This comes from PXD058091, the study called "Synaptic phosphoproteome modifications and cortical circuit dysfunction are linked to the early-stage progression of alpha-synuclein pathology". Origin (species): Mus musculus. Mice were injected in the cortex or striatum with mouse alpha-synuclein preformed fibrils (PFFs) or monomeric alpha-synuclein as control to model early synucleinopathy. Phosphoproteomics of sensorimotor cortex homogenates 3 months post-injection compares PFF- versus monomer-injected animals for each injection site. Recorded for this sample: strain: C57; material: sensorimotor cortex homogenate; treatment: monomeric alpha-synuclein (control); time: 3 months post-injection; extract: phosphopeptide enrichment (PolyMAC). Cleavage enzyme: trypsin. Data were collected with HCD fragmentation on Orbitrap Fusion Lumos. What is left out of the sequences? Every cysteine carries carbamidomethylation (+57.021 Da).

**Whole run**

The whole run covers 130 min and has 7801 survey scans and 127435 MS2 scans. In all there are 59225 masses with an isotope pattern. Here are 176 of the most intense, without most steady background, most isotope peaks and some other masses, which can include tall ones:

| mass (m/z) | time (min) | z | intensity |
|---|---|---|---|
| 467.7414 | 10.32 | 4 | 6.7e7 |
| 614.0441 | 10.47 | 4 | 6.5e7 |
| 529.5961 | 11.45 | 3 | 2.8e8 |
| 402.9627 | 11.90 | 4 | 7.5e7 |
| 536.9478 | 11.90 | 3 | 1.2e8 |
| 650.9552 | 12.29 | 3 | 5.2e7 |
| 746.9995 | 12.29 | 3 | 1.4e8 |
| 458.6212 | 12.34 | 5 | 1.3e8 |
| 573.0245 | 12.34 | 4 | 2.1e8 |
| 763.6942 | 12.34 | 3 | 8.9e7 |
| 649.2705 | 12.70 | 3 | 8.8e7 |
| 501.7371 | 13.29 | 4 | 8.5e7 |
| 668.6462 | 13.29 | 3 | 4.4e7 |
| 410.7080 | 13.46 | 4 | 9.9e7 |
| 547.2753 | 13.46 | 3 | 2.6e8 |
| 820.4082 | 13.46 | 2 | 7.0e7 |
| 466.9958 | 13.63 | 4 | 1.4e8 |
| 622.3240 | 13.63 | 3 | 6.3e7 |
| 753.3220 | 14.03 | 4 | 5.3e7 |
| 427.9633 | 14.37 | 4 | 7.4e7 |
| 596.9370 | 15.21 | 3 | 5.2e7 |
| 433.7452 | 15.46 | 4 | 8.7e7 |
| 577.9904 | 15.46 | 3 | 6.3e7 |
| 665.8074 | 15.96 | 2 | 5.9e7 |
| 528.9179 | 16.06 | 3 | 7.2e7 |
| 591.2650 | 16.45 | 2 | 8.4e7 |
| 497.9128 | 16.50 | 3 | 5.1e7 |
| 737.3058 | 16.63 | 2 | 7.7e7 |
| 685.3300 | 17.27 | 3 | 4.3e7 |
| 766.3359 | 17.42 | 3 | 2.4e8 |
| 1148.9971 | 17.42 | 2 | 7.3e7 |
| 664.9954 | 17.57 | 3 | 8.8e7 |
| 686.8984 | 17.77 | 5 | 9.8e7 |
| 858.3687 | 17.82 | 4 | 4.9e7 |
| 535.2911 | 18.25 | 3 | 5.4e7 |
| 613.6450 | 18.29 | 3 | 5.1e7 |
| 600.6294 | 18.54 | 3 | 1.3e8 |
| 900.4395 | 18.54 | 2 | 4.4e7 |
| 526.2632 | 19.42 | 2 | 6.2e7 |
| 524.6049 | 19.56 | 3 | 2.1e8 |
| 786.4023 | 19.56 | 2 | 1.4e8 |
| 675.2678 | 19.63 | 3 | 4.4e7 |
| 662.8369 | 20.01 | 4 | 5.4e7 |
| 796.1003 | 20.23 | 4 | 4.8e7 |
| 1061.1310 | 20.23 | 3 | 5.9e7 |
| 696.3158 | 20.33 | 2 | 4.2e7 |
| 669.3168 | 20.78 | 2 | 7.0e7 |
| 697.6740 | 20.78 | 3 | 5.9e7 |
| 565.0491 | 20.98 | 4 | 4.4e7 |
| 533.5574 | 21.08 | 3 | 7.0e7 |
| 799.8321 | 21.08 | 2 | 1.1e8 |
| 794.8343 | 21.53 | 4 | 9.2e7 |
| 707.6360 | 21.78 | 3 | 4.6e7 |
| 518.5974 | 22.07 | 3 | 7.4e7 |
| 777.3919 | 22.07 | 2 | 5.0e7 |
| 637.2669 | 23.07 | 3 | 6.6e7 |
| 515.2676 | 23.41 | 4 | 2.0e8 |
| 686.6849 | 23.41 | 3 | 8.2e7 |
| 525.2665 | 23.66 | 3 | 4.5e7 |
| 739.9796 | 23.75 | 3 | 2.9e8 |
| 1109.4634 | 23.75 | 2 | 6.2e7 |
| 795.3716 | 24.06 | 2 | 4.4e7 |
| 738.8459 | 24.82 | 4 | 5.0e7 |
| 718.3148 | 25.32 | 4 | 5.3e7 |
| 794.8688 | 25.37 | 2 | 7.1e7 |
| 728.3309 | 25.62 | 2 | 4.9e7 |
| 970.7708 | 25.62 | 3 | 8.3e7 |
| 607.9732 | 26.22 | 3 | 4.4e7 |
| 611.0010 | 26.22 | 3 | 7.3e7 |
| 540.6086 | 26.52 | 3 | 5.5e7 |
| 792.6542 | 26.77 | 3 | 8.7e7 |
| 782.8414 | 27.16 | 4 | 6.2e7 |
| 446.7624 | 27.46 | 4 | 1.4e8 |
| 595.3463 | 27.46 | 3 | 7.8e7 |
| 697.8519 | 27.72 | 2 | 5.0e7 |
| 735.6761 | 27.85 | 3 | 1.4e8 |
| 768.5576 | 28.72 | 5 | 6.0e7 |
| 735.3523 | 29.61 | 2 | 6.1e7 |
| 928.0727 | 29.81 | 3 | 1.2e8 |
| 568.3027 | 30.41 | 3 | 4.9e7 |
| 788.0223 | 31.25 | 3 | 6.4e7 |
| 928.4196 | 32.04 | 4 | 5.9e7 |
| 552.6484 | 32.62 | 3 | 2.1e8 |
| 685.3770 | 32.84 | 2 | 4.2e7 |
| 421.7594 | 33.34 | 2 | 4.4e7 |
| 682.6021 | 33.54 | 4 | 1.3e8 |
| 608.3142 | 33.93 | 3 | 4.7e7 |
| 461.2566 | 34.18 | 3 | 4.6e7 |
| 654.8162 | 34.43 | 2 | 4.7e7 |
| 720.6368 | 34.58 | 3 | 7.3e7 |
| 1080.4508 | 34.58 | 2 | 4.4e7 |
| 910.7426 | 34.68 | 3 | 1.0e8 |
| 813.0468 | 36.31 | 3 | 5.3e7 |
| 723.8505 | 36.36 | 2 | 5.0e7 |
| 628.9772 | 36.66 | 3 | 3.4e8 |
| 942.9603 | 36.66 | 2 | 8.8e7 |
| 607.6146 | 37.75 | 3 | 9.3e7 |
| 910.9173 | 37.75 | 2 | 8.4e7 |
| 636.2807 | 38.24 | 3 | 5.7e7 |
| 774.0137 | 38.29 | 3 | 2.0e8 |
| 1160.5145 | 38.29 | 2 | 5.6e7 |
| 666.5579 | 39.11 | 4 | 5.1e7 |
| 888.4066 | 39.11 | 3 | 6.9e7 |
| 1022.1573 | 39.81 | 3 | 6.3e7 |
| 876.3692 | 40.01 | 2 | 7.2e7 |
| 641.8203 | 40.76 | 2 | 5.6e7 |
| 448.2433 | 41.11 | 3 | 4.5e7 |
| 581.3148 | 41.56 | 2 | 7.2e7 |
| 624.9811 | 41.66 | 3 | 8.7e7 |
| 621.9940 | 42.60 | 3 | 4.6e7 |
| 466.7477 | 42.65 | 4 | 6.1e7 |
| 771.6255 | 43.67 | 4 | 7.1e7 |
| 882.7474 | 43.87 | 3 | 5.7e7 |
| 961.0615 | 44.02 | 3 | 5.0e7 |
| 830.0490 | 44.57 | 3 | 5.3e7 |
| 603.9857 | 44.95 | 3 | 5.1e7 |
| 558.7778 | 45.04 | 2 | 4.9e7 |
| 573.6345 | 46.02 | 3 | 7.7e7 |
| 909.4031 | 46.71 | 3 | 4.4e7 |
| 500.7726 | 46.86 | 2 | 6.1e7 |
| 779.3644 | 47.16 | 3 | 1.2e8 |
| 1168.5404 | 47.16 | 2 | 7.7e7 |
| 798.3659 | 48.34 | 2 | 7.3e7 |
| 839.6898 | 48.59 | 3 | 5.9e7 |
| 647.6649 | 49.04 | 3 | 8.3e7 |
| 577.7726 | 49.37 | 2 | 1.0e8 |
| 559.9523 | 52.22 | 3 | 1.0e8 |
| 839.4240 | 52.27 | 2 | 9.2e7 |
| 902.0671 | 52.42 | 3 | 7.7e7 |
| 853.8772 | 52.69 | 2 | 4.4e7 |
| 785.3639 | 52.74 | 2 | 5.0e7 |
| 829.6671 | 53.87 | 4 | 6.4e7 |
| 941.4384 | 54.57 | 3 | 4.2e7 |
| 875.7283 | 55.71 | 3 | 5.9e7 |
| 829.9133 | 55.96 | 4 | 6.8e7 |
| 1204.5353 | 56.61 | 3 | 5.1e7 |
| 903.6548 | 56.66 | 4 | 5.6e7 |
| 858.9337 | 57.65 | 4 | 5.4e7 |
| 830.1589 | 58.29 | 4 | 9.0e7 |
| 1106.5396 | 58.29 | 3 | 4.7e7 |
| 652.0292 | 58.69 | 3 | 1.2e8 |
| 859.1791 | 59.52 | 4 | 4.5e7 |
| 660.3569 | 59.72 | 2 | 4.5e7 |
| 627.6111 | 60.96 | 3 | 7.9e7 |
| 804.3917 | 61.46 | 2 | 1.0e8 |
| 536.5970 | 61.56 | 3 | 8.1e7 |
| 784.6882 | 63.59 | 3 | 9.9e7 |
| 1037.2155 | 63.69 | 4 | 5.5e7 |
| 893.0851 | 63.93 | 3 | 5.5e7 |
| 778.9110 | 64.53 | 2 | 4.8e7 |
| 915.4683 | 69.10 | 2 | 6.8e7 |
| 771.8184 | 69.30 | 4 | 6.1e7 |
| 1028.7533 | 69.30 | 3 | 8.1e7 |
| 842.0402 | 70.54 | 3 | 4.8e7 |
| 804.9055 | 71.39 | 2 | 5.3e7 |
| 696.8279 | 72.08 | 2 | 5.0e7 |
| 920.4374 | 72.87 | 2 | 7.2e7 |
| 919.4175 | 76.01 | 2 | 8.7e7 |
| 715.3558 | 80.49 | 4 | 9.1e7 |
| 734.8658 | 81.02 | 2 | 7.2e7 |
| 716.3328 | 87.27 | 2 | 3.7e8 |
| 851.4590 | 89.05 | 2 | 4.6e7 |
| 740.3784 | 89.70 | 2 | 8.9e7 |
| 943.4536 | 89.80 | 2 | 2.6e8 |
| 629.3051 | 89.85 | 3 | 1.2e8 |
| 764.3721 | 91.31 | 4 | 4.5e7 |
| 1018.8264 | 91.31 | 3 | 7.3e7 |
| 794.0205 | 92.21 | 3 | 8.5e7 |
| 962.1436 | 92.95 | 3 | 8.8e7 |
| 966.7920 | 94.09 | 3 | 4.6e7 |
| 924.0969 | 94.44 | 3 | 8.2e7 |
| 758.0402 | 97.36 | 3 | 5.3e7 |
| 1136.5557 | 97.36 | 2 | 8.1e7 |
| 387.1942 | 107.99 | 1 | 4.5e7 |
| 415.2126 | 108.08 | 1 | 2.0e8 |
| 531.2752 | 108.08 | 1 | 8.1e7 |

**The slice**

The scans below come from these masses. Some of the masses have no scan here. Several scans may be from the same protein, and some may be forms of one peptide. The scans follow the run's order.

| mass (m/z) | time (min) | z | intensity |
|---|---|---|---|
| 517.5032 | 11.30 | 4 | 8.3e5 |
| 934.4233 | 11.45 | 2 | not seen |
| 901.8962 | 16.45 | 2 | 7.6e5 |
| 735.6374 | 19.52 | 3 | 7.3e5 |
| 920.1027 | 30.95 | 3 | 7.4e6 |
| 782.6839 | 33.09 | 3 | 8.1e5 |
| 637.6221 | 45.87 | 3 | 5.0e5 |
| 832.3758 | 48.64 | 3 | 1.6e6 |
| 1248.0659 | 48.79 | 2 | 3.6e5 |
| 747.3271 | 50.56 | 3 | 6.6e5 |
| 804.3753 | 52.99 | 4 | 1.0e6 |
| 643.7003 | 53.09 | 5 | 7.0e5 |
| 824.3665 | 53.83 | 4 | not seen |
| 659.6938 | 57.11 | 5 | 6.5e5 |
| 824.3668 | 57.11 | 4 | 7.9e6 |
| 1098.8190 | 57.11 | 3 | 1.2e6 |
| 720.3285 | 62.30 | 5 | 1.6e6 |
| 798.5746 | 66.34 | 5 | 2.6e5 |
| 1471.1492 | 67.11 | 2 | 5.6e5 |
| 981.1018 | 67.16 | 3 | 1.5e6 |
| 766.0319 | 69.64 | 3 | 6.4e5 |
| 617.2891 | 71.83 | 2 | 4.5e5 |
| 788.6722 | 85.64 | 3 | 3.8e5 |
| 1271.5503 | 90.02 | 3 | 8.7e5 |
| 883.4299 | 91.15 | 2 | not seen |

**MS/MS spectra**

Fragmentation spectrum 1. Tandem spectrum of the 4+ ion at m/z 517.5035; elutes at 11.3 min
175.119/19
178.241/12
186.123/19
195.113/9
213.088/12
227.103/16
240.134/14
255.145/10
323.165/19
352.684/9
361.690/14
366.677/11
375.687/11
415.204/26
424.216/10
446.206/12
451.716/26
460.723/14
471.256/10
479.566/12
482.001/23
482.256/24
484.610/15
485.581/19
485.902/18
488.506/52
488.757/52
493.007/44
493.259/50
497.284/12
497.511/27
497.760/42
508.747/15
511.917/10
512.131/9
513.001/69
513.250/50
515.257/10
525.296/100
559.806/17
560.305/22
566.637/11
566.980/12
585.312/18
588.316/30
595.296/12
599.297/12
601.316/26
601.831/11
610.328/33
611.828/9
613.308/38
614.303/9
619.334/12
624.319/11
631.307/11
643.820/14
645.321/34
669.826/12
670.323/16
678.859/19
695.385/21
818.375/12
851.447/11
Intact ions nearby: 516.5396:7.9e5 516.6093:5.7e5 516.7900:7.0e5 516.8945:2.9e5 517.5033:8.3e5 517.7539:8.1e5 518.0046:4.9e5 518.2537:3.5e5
Peaks accounted for: 175.12 is y1 +R; 497.28 is y4 +PQP; 695.39 is y6 +PT; 525.30 is y9 2+ +PTR; 415.20 is b4; 613.31 is b6 +PT; 375.69 is b7 2+ +H; 255.15 is y2-NH3; 559.81 is y10-H3PO4 2+; 610.33 is y11-H3PO4 2+; 678.86 is y12-H3PO4 2+; 595.30 is b6-H2O; 366.68 is b7-H2O 2+; 460.72 is b9-H3PO4 2+; 585.31 is a6; 493.01 is prec-H3PO4 4+; 513.00 is prec-H2O 4+; 513.25 is prec-NH3 4+; 493.26 is prec-H3PO4 4+ M+1; 560.31 is y10-H3PO4 2+ M+1
Top candidate: RSNGPTHTS[+79.9663]PTRPTPQPR [85%]

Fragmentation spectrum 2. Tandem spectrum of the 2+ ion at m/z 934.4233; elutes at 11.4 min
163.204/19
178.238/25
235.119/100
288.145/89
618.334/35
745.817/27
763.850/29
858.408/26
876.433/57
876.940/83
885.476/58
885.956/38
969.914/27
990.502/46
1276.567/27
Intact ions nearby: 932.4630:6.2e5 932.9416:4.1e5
Peaks accounted for: 1276.57 is y12; 235.12 is b2 +HP; 618.33 is y6-H3PO4; 990.50 is y10-H3PO4; 288.15 is b3-H2O; 763.85 is b16-H3PO4 2+
Top candidate: HPASAQSTPSSTPHAS[+79.9663]PK [80%] or HPASAQSTPSST[+79.9663]PHASPK [5%]

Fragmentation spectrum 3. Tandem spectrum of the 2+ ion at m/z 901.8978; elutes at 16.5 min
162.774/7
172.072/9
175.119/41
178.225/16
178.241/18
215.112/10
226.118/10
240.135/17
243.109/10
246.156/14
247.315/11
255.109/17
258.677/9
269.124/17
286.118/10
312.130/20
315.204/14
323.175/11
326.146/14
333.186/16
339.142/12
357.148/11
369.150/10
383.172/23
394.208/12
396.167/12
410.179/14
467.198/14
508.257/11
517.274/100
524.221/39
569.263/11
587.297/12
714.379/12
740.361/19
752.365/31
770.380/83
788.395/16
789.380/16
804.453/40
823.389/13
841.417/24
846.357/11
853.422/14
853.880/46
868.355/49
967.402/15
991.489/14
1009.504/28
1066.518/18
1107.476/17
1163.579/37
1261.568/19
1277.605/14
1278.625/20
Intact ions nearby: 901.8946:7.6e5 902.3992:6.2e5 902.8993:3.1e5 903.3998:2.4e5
Peaks accounted for: 175.12 is y1 +R; 246.16 is y2 +A; 333.19 is y3 +S; 517.27 is y5 +PS; 868.36 is y8 +PSS[+79.9663]; 1107.48 is y11 +PAA; 1261.57 is y13 +PG; 243.11 is b4; 357.15 is b6 +GG; 770.38 is y8-H3PO4; 841.42 is y9-H3PO4; 1009.50 is y11-H3PO4; 1066.52 is y12-H3PO4; 1163.58 is y13-H3PO4; 1277.61 is y15-H3PO4; 339.14 is b6-H2O; 410.18 is b7-H2O; 467.20 is b8-H2O; 524.22 is b9-H2O; 215.11 is a4; 172.07 is internal-GGG; 226.12 is internal-GPA; 240.14 is internal-PAA; 269.12 is internal-GGPG; 394.21 is internal-PGPAA
Top candidate: AGGGGGAGGPGPAAPSS[+79.9663]PSSAR [85%] or AGGGGGAGGPGPAAPS[+79.9663]SPSSAR [10%]

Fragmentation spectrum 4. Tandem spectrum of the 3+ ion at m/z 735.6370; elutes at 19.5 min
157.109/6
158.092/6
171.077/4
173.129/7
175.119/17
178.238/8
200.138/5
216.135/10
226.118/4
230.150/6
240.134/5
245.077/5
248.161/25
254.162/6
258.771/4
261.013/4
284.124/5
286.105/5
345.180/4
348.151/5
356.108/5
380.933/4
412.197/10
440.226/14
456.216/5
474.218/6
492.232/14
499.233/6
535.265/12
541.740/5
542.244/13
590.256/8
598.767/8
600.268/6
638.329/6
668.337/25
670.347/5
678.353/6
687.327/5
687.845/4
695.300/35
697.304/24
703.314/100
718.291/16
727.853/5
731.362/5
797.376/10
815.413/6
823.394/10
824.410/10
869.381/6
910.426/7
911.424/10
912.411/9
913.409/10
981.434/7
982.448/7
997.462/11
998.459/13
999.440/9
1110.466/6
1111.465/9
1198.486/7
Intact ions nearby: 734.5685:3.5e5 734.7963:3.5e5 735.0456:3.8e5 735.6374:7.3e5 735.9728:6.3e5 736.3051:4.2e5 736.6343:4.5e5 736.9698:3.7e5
Peaks accounted for: 175.12 is y1 +R; 535.27 is y4 +CSI; 695.30 is y5 +C; 348.15 is y5 2+; 823.39 is y6 +K; 412.20 is y6 2+; 910.43 is y7 +S; 997.46 is y8 +S; 499.23 is y8 2+; 254.16 is b2 +RP; 440.23 is b4 +AD; 668.34 is b6 +LD; 797.38 is b7 +E; 912.41 is b8 +D; 157.11 is y1-H2O; 158.09 is y1-NH3; 981.43 is b9-H3PO4; 1110.47 is b10-H3PO4; 284.12 is internal-PAD; 913.41 is b8 M+1; 998.46 is y8 M+1
Top candidate: RPADLDEDS[+79.9663]ESSKCCSIR [90%] or RPADLDEDSES[+79.9663]SKCCSIR [5%]

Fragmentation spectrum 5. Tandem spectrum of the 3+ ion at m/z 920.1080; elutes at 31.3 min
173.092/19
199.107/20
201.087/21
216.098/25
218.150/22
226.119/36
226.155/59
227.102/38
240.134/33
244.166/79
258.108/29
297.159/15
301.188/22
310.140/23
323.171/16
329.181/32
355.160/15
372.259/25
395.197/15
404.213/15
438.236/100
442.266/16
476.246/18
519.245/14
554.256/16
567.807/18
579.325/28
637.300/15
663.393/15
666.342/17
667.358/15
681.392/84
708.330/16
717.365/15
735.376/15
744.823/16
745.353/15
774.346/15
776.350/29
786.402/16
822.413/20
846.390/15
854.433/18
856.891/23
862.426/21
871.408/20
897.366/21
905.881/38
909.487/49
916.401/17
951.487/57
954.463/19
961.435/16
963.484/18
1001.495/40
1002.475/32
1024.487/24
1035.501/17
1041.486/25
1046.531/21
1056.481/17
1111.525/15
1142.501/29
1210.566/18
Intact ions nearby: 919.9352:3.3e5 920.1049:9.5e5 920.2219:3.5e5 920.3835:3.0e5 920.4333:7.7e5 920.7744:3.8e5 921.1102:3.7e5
Peaks accounted for: 244.17 is y2 +PK; 372.26 is y3 +K; 681.39 is y6 +PPD; 909.49 is y8 +PM; 963.48 is y17 2+; 216.10 is b3 +SGA; 329.18 is b4 +I; 442.27 is b5 +L; 579.33 is b6 +H; 856.89 is b16 2+; 226.16 is y2-H2O; 954.46 is y17-H2O 2+; 735.38 is b8-H3PO4; 916.40 is b17-H2O 2+; 301.19 is a4; 310.14 is internal-PPD; 438.24 is internal-PPDK
Top candidate: SGAILHSS[+79.9663]PESTSHQLHPMPPDKPK [60%] or SGAILHS[+79.9663]SPESTSHQLHPMPPDKPK [20%] or SGAILHSSPESTS[+79.9663]HQLHPMPPDKPK [5%]

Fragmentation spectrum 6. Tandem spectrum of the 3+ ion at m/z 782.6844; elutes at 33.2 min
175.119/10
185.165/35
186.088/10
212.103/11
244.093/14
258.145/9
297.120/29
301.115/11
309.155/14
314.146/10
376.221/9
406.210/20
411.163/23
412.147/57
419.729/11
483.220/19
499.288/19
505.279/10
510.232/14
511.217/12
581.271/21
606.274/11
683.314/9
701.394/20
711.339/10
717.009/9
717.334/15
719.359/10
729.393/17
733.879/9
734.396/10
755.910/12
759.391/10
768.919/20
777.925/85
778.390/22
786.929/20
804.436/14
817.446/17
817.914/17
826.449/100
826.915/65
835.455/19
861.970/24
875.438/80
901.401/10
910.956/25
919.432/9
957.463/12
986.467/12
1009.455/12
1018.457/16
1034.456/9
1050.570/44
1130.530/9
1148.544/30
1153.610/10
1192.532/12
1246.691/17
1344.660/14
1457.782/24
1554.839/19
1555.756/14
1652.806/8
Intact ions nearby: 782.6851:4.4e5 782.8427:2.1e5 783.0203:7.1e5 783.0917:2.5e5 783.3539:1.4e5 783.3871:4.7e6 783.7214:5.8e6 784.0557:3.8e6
Peaks accounted for: 376.22 is y3 +TQK; 606.27 is y5 +DD; 719.36 is y6 +L; 919.43 is y8 +EA; 1034.46 is y9 +D; 1192.53 is y11 +GT; 759.39 is b7; 258.15 is y2-NH3; 1018.46 is y19-H3PO4 2+; 957.46 is b9-H3PO4; 185.17 is a2
Top candidate: VITSDRSS[+79.9663]EVGTDEALDDTQK [45%] or VITS[+79.9663]DRSSEVGTDEALDDTQK [20%] or VIT[+79.9663]SDRSSEVGTDEALDDTQK [15%] or VITSDRS[+79.9663]SEVGTDEALDDTQK [10%]

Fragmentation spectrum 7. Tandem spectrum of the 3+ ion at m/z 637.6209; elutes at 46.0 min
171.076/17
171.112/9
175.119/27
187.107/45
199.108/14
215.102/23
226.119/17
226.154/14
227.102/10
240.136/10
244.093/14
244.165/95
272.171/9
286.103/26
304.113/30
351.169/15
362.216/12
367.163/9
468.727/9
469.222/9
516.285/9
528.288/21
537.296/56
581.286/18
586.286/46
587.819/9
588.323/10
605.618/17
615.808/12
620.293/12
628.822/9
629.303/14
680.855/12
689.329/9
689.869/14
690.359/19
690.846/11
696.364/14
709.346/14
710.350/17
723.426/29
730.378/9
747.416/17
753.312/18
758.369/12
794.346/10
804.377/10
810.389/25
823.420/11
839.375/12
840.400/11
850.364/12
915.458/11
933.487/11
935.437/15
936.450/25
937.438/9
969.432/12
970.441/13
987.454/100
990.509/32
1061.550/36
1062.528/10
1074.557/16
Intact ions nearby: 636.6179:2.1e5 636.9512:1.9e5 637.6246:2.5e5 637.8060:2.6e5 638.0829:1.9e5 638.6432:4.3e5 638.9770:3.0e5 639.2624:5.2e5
Peaks accounted for: 175.12 is y1 +R; 272.17 is y2 +P; 723.43 is y6; 362.22 is y6 2+; 586.29 is y10 2+; 804.38 is y14 2+; 304.11 is b3 +STD; 537.30 is y10-H3PO4 2+; 587.82 is y11-H3PO4 2+; 689.87 is y13-H3PO4 2+; 171.08 is b2-H2O; 286.10 is b3-H2O; 588.32 is y11-H3PO4 2+ M+1
Top candidate: STDMGFTPPSS[+79.9663]PPTRPR [85%] or STDMGFTPPS[+79.9663]SPPTRPR [15%]

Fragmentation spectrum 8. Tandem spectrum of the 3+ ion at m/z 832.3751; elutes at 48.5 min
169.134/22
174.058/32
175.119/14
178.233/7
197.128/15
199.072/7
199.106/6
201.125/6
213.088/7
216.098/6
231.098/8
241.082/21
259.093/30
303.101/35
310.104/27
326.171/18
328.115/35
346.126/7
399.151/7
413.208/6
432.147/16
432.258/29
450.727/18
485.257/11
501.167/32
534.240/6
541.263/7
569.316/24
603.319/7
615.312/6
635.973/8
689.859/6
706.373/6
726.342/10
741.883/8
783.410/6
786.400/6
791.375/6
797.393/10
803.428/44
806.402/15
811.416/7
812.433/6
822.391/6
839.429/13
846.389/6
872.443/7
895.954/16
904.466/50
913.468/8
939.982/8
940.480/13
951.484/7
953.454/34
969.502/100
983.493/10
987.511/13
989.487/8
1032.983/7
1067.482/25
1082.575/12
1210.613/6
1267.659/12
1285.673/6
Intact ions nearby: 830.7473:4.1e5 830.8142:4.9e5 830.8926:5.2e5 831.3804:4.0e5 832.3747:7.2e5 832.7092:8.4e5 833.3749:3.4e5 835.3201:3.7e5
Peaks accounted for: 175.12 is y1 +R; 432.26 is y4 +GSL; 569.32 is y5 +H; 706.37 is y6 +H; 803.43 is y7 +P; 1067.48 is y9 +PS[+79.9663]; 534.24 is y9 2+; 953.45 is y17 2+; 174.06 is b1 +[+42.0106]-M; 303.10 is b2 +E; 432.15 is b3 +E; 786.40 is y7-NH3; 872.44 is y8-H3PO4; 969.50 is y9-H3PO4; 485.26 is y9-H3PO4 2+; 1267.66 is y12-H3PO4; 741.88 is y14-H3PO4 2+; 806.40 is y15-H3PO4 2+; 846.39 is y15-H2O 2+; 904.47 is y17-H3PO4 2+; 939.98 is y18-H3PO4 2+; 983.49 is y19-H3PO4 2+; 501.17 is b4-H2O; 169.13 is internal-PV-CO; 197.13 is internal-PV; 201.13 is internal-SL; 216.10 is internal-SQ; 231.10 is internal-EE-CO; 241.08 is internal-EE-H2O; 259.09 is internal-EE; 326.17 is internal-PVE; 328.12 is internal-EES-H2O; 346.13 is internal-EES; 541.26 is internal-PVESQ; 940.48 is y18-H3PO4 2+ M+1
Top candidate: [+42.0106]-MEESAPVESQGQLPS[+79.9663]PHHGSLR [99%]

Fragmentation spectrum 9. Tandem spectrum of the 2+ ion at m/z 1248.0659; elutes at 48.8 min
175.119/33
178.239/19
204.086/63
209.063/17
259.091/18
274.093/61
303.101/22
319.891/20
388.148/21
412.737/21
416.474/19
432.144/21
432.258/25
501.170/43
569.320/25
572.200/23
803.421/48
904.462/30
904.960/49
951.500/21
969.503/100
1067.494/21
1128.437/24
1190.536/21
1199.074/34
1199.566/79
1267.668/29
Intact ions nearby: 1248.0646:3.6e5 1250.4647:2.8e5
The same neutral mass as scan 8, in a different charge state and at about the same time. Recurring here: that scan's b2, b3, y1, y4, y5, y7 and y9.
Peaks accounted for: 175.12 is y1 +R; 432.26 is y4 +GSL; 569.32 is y5 +H; 803.42 is y7 +PH; 1067.49 is y9 +PS[+79.9663]; 303.10 is b2 +[+42.0106]-ME; 432.14 is b3 +E; 969.50 is y9-H3PO4; 1267.67 is y12-H3PO4; 904.46 is y17-H3PO4 2+; 501.17 is b4-H2O; 572.20 is b5-H2O; 1199.07 is prec-H3PO4 2+; 259.09 is internal-EE; 904.96 is y17-H3PO4 2+ M+1; 1199.57 is prec-H3PO4 2+ M+1
Top candidate: [+42.0106]-MEESAPVESQGQLPS[+79.9663]PHHGSLR [90%]

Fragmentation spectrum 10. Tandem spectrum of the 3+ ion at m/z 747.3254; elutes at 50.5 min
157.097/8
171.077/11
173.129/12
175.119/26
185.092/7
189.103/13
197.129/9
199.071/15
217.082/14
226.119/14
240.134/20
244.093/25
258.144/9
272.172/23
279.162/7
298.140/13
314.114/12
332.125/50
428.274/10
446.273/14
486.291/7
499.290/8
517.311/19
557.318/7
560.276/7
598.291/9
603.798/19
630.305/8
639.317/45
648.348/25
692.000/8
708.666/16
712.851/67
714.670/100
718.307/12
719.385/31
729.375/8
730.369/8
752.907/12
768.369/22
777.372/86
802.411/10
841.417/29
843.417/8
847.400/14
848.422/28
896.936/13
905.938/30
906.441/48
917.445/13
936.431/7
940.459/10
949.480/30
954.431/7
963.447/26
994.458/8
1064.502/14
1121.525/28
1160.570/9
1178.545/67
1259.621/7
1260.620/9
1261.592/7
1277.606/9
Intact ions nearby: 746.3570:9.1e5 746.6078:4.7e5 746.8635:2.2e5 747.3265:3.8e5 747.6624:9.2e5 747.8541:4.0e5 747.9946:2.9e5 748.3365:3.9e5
Peaks accounted for: 175.12 is y1 +R; 272.17 is y2 +P; 428.27 is y3 +R; 557.32 is y4 +E; 279.16 is y4 2+; 560.28 is y9 2+; 603.80 is y10 2+ +S; 639.32 is y11 2+ +A; 712.85 is y12 2+ +F; 777.37 is y13 2+ +E; 841.42 is y14 2+ +K; 905.94 is y15 2+ +E; 963.45 is y16 2+ +D; 917.45 is y7-NH3; 1259.62 is y11-H2O; 630.31 is y11-H2O 2+; 768.37 is y13-H2O 2+; 896.94 is y15-H2O 2+; 332.13 is b3-H3PO4; 718.31 is b6-H3PO4; 714.67 is prec-H3PO4 3+; 240.13 is internal-EK-H2O; 258.14 is internal-EK; 906.44 is y15 2+ M+1; 1260.62 is y11-H2O M+1
Top candidate: S[+79.9663]FDEKEFASGQTFEERPR [99%]

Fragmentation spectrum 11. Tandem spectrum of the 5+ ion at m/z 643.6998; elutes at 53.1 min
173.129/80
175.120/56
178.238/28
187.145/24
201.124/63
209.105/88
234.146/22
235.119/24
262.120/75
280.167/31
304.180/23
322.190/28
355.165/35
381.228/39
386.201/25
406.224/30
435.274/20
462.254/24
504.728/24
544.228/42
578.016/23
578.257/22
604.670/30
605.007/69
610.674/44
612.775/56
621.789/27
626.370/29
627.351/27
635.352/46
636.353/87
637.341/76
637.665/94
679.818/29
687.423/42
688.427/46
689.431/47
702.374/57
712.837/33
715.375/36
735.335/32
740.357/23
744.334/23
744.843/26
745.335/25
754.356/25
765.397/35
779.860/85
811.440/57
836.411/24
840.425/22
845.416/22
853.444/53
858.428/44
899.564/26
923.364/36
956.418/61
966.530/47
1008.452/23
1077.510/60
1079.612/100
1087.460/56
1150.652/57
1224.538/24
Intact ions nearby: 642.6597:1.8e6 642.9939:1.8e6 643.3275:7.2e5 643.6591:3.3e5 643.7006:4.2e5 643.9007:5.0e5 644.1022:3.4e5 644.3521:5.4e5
Peaks accounted for: 381.23 is y3 +PHK; 636.35 is y6 +PSA; 1077.51 is y10; 679.82 is y13 2+ +GSH; 744.33 is y14 2+ +E; 779.86 is y15 2+ +A; 836.41 is y16 2+ +I; 1008.45 is b9; 504.73 is b9 2+; 578.26 is b10 2+ +F; 621.79 is b11 2+ +S; 735.34 is y14-H2O 2+; 1224.54 is b11-H2O; 612.78 is b11-H2O 2+; 712.84 is b13-H2O 2+; 744.84 is y14 2+ M+1
Top candidate: TPSELHNDNFSLSTIAEGSHPNDDPSAPHK [90%]
Probably co-isolated: HALIIYDDLSK [z=2] - 209.11 is b2; 234.15 is y2; 322.19 is b3; 435.27 is b4; 740.36 is y6; 853.44 is y7; 966.53 is y8; 1079.61 is y9; 1150.65 is y10

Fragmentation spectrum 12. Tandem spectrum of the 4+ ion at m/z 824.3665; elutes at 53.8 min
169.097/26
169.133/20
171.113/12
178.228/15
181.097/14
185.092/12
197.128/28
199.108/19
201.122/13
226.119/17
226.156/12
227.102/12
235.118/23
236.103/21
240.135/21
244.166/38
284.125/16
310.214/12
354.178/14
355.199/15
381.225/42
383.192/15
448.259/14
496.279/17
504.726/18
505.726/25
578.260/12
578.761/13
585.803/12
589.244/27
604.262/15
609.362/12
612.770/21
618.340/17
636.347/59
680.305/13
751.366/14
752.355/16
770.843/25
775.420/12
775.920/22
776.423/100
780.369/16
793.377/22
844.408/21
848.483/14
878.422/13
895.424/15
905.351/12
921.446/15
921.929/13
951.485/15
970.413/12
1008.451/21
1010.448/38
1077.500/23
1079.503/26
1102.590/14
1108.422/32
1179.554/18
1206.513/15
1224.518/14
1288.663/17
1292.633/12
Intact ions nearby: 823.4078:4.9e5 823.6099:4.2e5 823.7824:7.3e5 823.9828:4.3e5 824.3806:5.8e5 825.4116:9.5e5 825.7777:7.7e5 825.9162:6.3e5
Relative to scan 11, the neutral mass is about 79.97 Da heavier. The peaks in common include scan 11's b9, b9 2+, b10 2+, y3, y6 and y10.
Peaks accounted for: 381.23 is y3 +PHK; 636.35 is y6 +PSA; 751.37 is y7 +D; 1077.50 is y10 +PND; 970.41 is y18 2+; 199.11 is b2 +TP; 1008.45 is b9; 504.73 is b9 2+; 578.26 is b10 2+ +F; 618.34 is y6-H2O; 770.84 is y15-H3PO4 2+; 181.10 is b2-H2O; 1224.52 is b11-H2O; 612.77 is b11-H2O 2+; 1206.51 is b22-NH3 2+; 171.11 is a2; 578.76 is b10 2+ M+1
Top candidate: TPSELHNDNFSLSTIAEGS[+79.9663]HPNDDPSAPHK [75%] or TPSELHNDNFSLS[+79.9663]TIAEGSHPNDDPSAPHK [5%]

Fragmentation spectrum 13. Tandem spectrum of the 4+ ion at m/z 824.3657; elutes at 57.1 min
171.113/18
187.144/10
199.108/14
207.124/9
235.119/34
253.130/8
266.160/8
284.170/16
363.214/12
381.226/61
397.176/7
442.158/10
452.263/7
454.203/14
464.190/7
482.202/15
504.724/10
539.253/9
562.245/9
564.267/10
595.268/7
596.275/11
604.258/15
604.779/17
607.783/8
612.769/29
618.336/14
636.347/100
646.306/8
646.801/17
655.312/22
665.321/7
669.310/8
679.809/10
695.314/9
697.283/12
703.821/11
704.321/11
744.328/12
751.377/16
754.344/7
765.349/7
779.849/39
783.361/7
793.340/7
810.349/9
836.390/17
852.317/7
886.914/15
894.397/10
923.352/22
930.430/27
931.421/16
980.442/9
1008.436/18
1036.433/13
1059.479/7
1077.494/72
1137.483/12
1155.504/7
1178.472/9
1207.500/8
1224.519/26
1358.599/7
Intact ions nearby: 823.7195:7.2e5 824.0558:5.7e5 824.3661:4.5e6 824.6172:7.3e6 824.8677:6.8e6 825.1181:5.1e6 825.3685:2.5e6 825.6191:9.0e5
Relative to scan 11, the neutral mass is about 79.97 Da heavier. The peaks in common include that scan's b9, b9 2+, y3, y6, y10, y13 2+, y14 2+ and y15 2+.
Peaks accounted for: 284.17 is y2 +HK; 381.23 is y3 +P; 452.26 is y4 +A; 636.35 is y6 +PS; 751.38 is y7 +D; 980.44 is y9 +ND; 1077.49 is y10 +P; 539.25 is y10 2+; 607.78 is y11 2+ +H; 1358.60 is y13 +GS; 679.81 is y13 2+; 744.33 is y14 2+ +E; 779.85 is y15 2+ +A; 836.39 is y16 2+ +I; 886.91 is y17 2+ +T; 930.43 is y18 2+ +S; 199.11 is b2 +TP; 665.32 is b6; 894.40 is b8 +ND; 1008.44 is b9 +N; 504.72 is b9 2+; 1155.50 is b10 +F; 810.35 is b22 3+; 266.16 is y2-H2O; 363.21 is y3-H2O; 618.34 is y6-H2O; 1059.48 is y10-H2O; 397.18 is b4-H2O; 1137.48 is b10-H2O; 1224.52 is b11-H3PO4; 612.77 is b11-H3PO4 2+; 669.31 is b12-H3PO4 2+; 171.11 is a2; 207.12 is internal-HP-CO; 235.12 is internal-HP; 442.16 is internal-PNDD; 464.19 is internal-HPND
Top candidate: TPSELHNDNFS[+79.9663]LSTIAEGSHPNDDPSAPHK [99%]

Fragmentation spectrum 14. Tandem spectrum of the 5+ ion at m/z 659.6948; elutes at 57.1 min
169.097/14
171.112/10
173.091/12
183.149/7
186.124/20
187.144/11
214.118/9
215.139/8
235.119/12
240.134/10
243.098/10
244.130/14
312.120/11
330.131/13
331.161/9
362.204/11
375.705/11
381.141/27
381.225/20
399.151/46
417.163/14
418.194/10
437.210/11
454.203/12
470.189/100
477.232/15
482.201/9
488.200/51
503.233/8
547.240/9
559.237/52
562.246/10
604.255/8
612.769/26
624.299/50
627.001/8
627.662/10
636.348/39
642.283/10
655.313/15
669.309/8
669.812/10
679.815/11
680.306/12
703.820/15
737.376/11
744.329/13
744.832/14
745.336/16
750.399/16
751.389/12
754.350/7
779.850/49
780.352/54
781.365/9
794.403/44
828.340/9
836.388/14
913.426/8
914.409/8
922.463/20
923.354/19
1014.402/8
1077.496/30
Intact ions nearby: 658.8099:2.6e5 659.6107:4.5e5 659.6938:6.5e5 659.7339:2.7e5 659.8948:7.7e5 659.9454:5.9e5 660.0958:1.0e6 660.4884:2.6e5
The same neutral mass as scan 13, at another charge and at about the same time. A modification may sit on another residue here, which would move the fragments between the two sites. Shared peaks include that scan's y3, y6, y10, y13 2+, y14 2+, y15 2+ and y16 2+.
Peaks accounted for: 381.23 is y3 +PHK; 636.35 is y6 +PSA; 1077.50 is y10; 679.82 is y13 2+ +GSH; 744.33 is y14 2+ +E; 779.85 is y15 2+ +A; 836.39 is y16 2+ +I; 612.77 is b11-H3PO4 2+; 669.31 is b12-H3PO4 2+; 669.81 is b12-H3PO4 2+ M+1; 744.83 is y14 2+ M+1; 745.34 is y14 2+ M+2; 780.35 is y15 2+ M+1
Top candidate: T[+79.9663]PSELHNDNFSLSTIAEGSHPNDDPSAPHK [75%] or TPS[+79.9663]ELHNDNFSLSTIAEGSHPNDDPSAPHK [10%] or TPSELHNDNFS[+79.9663]LSTIAEGSHPNDDPSAPHK [5%]

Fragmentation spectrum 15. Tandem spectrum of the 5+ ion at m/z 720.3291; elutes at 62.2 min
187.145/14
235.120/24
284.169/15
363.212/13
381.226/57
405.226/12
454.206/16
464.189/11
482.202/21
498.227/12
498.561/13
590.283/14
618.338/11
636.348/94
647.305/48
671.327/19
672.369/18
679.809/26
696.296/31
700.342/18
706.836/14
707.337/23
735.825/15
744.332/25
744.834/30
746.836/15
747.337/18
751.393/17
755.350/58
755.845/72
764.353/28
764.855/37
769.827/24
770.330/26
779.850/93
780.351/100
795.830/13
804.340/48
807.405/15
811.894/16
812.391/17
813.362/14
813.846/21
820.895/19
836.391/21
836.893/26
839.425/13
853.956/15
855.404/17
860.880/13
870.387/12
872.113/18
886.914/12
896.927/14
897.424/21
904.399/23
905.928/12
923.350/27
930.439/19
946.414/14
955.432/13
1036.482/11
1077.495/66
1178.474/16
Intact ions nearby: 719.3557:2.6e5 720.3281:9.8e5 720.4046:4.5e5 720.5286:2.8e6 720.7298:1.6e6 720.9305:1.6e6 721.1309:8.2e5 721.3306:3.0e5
Compared with scan 13, the neutral mass is about 303.18 Da heavier. Recurring here: scan 13's y6, y10, y13 2+, y14 2+, y15 2+, y16 2+, y17 2+ and y18 2+.
Peaks accounted for: 284.17 is y2 +HK; 381.23 is y3 +P; 636.35 is y6 +PSA; 1077.50 is y10; 679.81 is y13 2+ +GSH; 744.33 is y14 2+ +E; 779.85 is y15 2+ +A; 836.39 is y16 2+ +I; 886.91 is y17 2+ +T; 930.44 is y18 2+ +S; 405.23 is b3 +FRT; 696.30 is b11 2+; 769.83 is b12 2+ +F; 747.34 is b19 3+; 363.21 is y3-H2O; 618.34 is y6-H2O; 735.83 is y14-NH3 2+; 700.34 is b6-H3PO4; 590.28 is b10-H3PO4 2+; 647.31 is b11-H3PO4 2+; 764.35 is b13-H3PO4 2+; 804.34 is b13-H2O 2+; 820.90 is b14-H3PO4 2+; 860.88 is b14-H2O 2+; 904.40 is b15-H2O 2+; 235.12 is internal-HP; 464.19 is internal-HPND; 744.83 is y14 2+ M+1; 764.86 is b13-H3PO4 2+ M+1; 770.33 is b12 2+ M+1; 780.35 is y15 2+ M+1; 836.89 is y16 2+ M+1
Top candidate: FRTPS[+79.9663]ELHNDNFSLSTIAEGSHPNDDPSAPHK [85%] or FRT[+79.9663]PSELHNDNFSLSTIAEGSHPNDDPSAPHK [10%]

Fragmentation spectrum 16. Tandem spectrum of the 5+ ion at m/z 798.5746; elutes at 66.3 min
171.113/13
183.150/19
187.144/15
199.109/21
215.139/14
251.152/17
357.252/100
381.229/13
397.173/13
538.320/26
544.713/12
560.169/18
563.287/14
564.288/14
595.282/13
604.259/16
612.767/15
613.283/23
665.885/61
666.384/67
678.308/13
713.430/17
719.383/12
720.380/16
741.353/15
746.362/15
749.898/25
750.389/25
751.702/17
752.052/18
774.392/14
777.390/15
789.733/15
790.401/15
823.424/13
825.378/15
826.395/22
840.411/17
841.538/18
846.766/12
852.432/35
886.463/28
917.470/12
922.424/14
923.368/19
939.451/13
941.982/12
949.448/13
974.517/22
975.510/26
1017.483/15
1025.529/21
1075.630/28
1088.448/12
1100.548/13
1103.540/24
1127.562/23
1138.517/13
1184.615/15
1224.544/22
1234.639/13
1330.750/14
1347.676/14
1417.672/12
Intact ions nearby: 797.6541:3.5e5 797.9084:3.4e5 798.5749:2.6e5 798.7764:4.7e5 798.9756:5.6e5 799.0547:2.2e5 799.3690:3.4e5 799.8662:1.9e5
Peaks accounted for: 357.25 is y3 +PLK; 713.43 is y6 +IQD; 1075.63 is y9 +PHK; 538.32 is y9 2+; 1330.75 is y12 +PSA; 665.89 is y12 2+; 886.46 is y16 2+; 751.70 is y21 3+; 1417.67 is y26 2+; 199.11 is b2 +TP; 397.17 is b4-H2O; 1224.54 is b11-H3PO4; 612.77 is b11-H3PO4 2+; 171.11 is a2; 719.38 is internal-PHKIQD; 666.38 is y12 2+ M+1
Top candidate: TPSELHNDNFS[+79.9663]LSTIAEGSHPNDDPSAPHKIQDPLK [35%] or TPS[+79.9663]ELHNDNFSLSTIAEGSHPNDDPSAPHKIQDPLK [20%] or T[+79.9663]PSELHNDNFSLSTIAEGSHPNDDPSAPHKIQDPLK [10%] or TPSELHNDNFSLSTIAEGS[+79.9663]HPNDDPSAPHKIQDPLK [10%]

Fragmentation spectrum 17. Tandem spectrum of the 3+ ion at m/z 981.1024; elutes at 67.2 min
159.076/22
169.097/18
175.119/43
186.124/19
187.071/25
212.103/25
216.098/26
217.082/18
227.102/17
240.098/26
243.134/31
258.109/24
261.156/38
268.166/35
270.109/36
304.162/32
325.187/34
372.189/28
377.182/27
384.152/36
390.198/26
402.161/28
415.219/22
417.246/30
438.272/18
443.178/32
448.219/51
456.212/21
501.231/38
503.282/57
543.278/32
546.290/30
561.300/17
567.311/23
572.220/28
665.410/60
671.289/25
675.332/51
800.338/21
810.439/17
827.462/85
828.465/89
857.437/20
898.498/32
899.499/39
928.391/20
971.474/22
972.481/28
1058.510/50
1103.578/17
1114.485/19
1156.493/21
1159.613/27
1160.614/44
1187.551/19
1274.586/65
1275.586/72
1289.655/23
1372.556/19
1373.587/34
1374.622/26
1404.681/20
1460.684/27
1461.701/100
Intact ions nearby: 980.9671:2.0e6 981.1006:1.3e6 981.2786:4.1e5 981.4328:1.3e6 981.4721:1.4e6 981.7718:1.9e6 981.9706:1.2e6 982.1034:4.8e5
Peaks accounted for: 175.12 is y1 +R; 304.16 is y2 +E; 417.25 is y3 +L; 546.29 is y4 +E; 675.33 is y5 +E; 1156.49 is y9; 1372.56 is y11 +SE; 800.34 is y13 2+ +QV; 415.22 is b4; 543.28 is b5 +Q; 1114.49 is b10; 857.44 is y7-H3PO4; 971.47 is y8-H3PO4; 1058.51 is y9-H3PO4; 1187.55 is y10-H3PO4; 1274.59 is y11-H3PO4; 268.17 is b3-H2O; 443.18 is internal-PETD; 456.21 is internal-QPET; 572.22 is internal-PETDE; 671.29 is internal-PETDEV; 1275.59 is y11-H3PO4 M+1
Top candidate: ATLEQPETDEVEQVSESNS[+79.9663]IEELER [98%]
Probably co-isolated: DATNVGDEGGFAPNILENK [z=2] - 187.07 is b2; 261.16 is y2; 390.20 is y3; 402.16 is b4; 501.23 is b5; 503.28 is y4; 827.46 is y7; 898.50 is y8; 1159.61 is y11

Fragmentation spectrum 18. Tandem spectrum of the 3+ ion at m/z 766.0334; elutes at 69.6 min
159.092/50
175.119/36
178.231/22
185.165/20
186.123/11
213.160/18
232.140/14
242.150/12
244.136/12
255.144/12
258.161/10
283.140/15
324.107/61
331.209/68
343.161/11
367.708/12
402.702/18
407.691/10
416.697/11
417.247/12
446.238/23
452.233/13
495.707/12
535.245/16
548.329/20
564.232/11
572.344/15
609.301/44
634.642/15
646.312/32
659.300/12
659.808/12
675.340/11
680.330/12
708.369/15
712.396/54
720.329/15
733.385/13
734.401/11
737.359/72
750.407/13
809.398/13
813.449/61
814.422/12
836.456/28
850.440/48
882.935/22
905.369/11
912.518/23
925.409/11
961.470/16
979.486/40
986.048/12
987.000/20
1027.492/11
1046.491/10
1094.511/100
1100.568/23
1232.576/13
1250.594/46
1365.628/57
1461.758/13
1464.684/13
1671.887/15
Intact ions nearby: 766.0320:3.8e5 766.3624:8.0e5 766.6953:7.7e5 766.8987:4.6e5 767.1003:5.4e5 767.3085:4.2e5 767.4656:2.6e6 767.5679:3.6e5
Peaks accounted for: 175.12 is y1 +R; 232.14 is y2 +G; 331.21 is y3 +V; 446.24 is y4 +D; 609.30 is y5 +Y; 737.36 is y6 +Q; 850.44 is y7 +I; 979.49 is y8 +E; 1094.51 is y9 +D; 1250.59 is y11 +GV; 1365.63 is y12 +D; 1464.68 is y13 +V; 987.00 is y17 2+; 324.11 is b2 +RS[+79.9663]; 646.31 is b5 +PPK; 416.70 is b6 2+ +W; 1046.49 is b8 +VD; 659.30 is b11 2+ +GVD; 720.33 is y6-NH3; 961.47 is y8-H2O; 1232.58 is y11-H2O; 548.33 is b5-H3PO4; 734.40 is b6-H3PO4; 367.71 is b6-H3PO4 2+; 407.69 is b6-H2O 2+; 417.25 is b7-H3PO4 2+; 1461.76 is b13-H3PO4; 242.15 is internal-IQ; 159.09 is immonium W; 659.81 is b11 2+ M+1
Top candidate: RS[+79.9663]PPKWVDGVDEIQYDVGR [99%]

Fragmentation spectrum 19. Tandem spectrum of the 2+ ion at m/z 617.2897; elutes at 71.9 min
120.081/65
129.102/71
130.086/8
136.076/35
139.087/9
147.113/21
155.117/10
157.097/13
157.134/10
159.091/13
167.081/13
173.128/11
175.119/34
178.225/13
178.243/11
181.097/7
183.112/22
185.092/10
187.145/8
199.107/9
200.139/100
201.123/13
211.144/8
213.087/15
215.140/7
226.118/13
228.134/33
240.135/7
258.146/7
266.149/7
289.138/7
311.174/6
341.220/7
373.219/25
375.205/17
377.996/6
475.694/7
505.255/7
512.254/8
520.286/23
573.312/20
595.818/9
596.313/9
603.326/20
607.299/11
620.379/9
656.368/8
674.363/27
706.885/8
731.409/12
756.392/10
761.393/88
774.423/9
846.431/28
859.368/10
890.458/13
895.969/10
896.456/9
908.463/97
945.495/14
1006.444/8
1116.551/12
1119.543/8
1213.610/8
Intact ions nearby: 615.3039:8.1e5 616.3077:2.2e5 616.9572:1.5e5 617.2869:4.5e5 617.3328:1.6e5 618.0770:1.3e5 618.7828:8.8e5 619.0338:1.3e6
Peaks accounted for: 175.12 is y1 +R; 373.22 is y3 +PT; 520.29 is y4 +F; 859.37 is y7 +SAT[+79.9663]; 1006.44 is y8 +F; 1119.54 is y9 +L; 228.13 is b2 +NL; 375.21 is b3 +F; 603.33 is y5-H3PO4; 674.36 is y6-H3PO4; 761.39 is y7-H3PO4; 908.46 is y8-H3PO4; 200.14 is a2; 181.10 is internal-PT-H2O; 199.11 is internal-PT; 120.08 is immonium F
Top candidate: NLFSAT[+79.9663]FPTR [98%]

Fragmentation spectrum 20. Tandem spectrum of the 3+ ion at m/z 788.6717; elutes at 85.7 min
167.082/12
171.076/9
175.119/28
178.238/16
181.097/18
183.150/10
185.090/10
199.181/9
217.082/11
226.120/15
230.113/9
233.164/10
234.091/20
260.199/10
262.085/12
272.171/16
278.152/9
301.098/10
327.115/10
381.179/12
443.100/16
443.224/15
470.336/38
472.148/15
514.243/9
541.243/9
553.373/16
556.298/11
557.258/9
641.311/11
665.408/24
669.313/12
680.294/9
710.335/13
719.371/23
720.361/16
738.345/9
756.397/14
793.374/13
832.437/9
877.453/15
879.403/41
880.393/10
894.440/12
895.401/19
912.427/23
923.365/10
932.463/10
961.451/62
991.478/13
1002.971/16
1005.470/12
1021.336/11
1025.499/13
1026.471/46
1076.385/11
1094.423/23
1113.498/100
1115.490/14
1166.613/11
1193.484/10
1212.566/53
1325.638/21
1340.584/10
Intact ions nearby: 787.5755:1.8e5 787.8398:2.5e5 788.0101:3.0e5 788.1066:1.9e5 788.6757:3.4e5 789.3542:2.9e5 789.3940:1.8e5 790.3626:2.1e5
Peaks accounted for: 175.12 is y1 +R; 443.22 is y3 +HM; 556.30 is y4 +L; 719.37 is y5 +Y; 879.40 is y6 +C; 1026.47 is y7 +F; 1113.50 is y8 +S; 557.26 is y8 2+; 1212.57 is y9 +V; 1325.64 is y10 +L; 961.45 is y16 2+; 262.09 is b2 +CT; 443.10 is b3 +T[+79.9663]; 1002.97 is y17-H3PO4 2+; 1021.34 is b9-H2O; 234.09 is a2; 217.08 is internal-SE; 381.18 is internal-PPAD
Top candidate: CTT[+79.9663]PPADSELVSFCYLHMR [98%]

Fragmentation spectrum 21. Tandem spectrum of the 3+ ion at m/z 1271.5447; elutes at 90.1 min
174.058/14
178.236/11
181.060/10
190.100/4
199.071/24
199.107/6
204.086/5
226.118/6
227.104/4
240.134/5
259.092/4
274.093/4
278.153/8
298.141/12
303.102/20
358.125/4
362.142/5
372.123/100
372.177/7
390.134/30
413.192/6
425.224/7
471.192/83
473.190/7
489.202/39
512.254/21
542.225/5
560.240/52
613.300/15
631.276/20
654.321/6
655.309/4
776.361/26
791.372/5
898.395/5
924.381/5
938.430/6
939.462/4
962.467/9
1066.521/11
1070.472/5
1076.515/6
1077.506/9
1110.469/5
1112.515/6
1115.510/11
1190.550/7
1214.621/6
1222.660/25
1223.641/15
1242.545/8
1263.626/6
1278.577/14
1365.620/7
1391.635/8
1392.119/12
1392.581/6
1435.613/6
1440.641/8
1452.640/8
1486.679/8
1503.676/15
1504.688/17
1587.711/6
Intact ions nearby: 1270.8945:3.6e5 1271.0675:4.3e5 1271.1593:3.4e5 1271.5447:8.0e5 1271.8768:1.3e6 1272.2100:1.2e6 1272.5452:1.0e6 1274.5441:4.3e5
Peaks accounted for: 278.15 is y2 +MK; 425.22 is y3 +F; 512.25 is y4 +S; 613.30 is y5 +T; 776.36 is y6 +Y; 962.47 is y8 +SV; 1076.52 is y9 +N; 1190.55 is y10 +N; 1503.68 is y13 +PES; 174.06 is b1 +[+42.0106]-M; 303.10 is b2 +E; 390.13 is b3 +S; 489.20 is b4 +V; 560.24 is b5 +A; 631.28 is b6 +A; 372.12 is b3-H2O; 471.19 is b4-H2O; 542.23 is b5-H2O; 1440.64 is b14-H2O; 362.14 is a3; 199.11 is internal-PE-CO; 227.10 is internal-PE; 413.19 is internal-HFQ; 1504.69 is y13 M+1
Top candidate: [+42.0106]-MESVAAESSPALENEHFQET[+79.9663]PESNNSVYTSFMK [45%] or [+42.0106]-MESVAAESS[+79.9663]PALENEHFQETPESNNSVYTSFMK [40%] or [+42.0106]-MESVAAES[+79.9663]SPALENEHFQETPESNNSVYTSFMK [10%]

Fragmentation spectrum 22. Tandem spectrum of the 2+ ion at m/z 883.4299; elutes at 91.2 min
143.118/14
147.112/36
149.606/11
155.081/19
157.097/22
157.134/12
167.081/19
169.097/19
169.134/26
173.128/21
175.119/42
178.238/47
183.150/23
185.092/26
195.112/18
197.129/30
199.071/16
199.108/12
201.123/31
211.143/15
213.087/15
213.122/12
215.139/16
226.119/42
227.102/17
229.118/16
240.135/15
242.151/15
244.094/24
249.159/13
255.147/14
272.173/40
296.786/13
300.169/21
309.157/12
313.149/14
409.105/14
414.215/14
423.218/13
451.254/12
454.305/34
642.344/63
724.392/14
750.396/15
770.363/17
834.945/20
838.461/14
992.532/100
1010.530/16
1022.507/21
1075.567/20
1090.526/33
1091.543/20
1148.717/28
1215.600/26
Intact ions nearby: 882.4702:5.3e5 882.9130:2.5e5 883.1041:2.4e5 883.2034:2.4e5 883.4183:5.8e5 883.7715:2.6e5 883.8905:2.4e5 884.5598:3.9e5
Peaks accounted for: 175.12 is y1 +R; 272.17 is y2 +P; 642.34 is y5 +PCL; 1090.53 is y9; 300.17 is b2 +LW; 414.22 is b3 +N; 255.15 is y2-NH3; 838.46 is y7-H3PO4; 992.53 is y9-H3PO4
Top candidate: LWNYVPGLT[+79.9663]PCLPR [95%]

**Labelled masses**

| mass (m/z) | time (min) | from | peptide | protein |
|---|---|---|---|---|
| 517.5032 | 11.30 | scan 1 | RSNGPTHTS[+79.9663]PTRPTPQPR | Palmd |
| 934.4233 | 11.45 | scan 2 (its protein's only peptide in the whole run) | HPASAQSTPSSTPHAS[+79.9663]PK (site uncertain) | P33monox (rests on one peptide) |
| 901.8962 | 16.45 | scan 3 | AGGGGGAGGPGPAAPSS[+79.9663]PSSAR (site uncertain) | Usp31 |
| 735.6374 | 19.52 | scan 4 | RPADLDEDS[+79.9663]ESSKCCSIR (site uncertain) | Frmpd3 |
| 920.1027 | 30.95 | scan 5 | SGAILHSS[+79.9663]PESTSHQLHPMPPDKPK (site uncertain) | Lzts1 |
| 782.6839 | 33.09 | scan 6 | VITSDRSS[+79.9663]EVGTDEALDDTQK (site uncertain) | Slk |
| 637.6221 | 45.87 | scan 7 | STDMGFTPPSS[+79.9663]PPTRPR (site uncertain) | Kif21b |
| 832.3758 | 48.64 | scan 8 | [+42.0106]-MEESAPVESQGQLPS[+79.9663]PHHGSLR | Tmem169 |
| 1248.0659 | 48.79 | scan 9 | [+42.0106]-MEESAPVESQGQLPS[+79.9663]PHHGSLR | Tmem169 |
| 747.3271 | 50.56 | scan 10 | S[+79.9663]FDEKEFASGQTFEERPR | Lzts1 |
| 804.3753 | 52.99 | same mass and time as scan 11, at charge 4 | TPSELHNDNFSLSTIAEGSHPNDDPSAPHK | Cspg5 |
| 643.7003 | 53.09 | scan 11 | TPSELHNDNFSLSTIAEGSHPNDDPSAPHK | Cspg5 |
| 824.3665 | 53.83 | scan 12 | TPSELHNDNFSLSTIAEGS[+79.9663]HPNDDPSAPHK (site uncertain) | Cspg5 |
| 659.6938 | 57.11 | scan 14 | T[+79.9663]PSELHNDNFSLSTIAEGSHPNDDPSAPHK (site uncertain) | Cspg5 |
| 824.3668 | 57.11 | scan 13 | TPSELHNDNFS[+79.9663]LSTIAEGSHPNDDPSAPHK | Cspg5 |
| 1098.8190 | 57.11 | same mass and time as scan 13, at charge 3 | TPSELHNDNFS[+79.9663]LSTIAEGSHPNDDPSAPHK | Cspg5 |
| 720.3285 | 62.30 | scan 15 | FRTPS[+79.9663]ELHNDNFSLSTIAEGSHPNDDPSAPHK (site uncertain) | Cspg5 |
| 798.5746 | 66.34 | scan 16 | TPSELHNDNFS[+79.9663]LSTIAEGSHPNDDPSAPHKIQDPLK (only a guess) | Cspg5, if the peptide is right |
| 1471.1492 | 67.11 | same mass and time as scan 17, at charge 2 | ATLEQPETDEVEQVSESNS[+79.9663]IEELER | Slk |
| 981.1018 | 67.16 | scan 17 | ATLEQPETDEVEQVSESNS[+79.9663]IEELER | Slk |
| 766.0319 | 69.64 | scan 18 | RS[+79.9663]PPKWVDGVDEIQYDVGR | Stx16 |
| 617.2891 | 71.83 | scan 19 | NLFSAT[+79.9663]FPTR | Frmpd3 |
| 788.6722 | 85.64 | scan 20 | CTT[+79.9663]PPADSELVSFCYLHMR | Frmpd3 |
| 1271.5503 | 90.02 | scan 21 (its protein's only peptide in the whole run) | [+42.0106]-MESVAAESSPALENEHFQET[+79.9663]PESNNSVYTSFMK (site uncertain) | Prkag1 (rests on one peptide) |
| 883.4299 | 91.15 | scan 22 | LWNYVPGLT[+79.9663]PCLPR | Kif21b |

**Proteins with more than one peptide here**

- Scans 4, 19 and 20: 3 peptides of Frmpd3 (Frmpd3, A0A3G0YW97). These scans cover residues 519-537, 1228-1237 and 1486-1503 of its 1777 residues.
- Scans 5 and 10: 2 peptides of Leucine zipper putative tumor suppressor 1 (Lzts1, P60853). These scans cover residues 134-158 and 283-300 of its 599 residues.
- Scans 6 and 17: 2 peptides of STE20-like serine/threonine-protein kinase (Slk, O54988). These scans cover residues 536-556 and 629-653 of its 1233 residues.
- Scans 7 and 22: 2 peptides of Kinesin-like protein KIF21B (Kif21b, Q9QXL1). These scans cover residues 1233-1249 and 1613-1626 of its 1668 residues.
- Scans 11, 12, 13, 14 and 15: 2 peptides of Isoform 2 of Chondroitin sulfate proteoglycan 5 (Cspg5, Q71M36-2). These scans cover residues 463-494 of its 539 residues. Scan 16 may belong here too.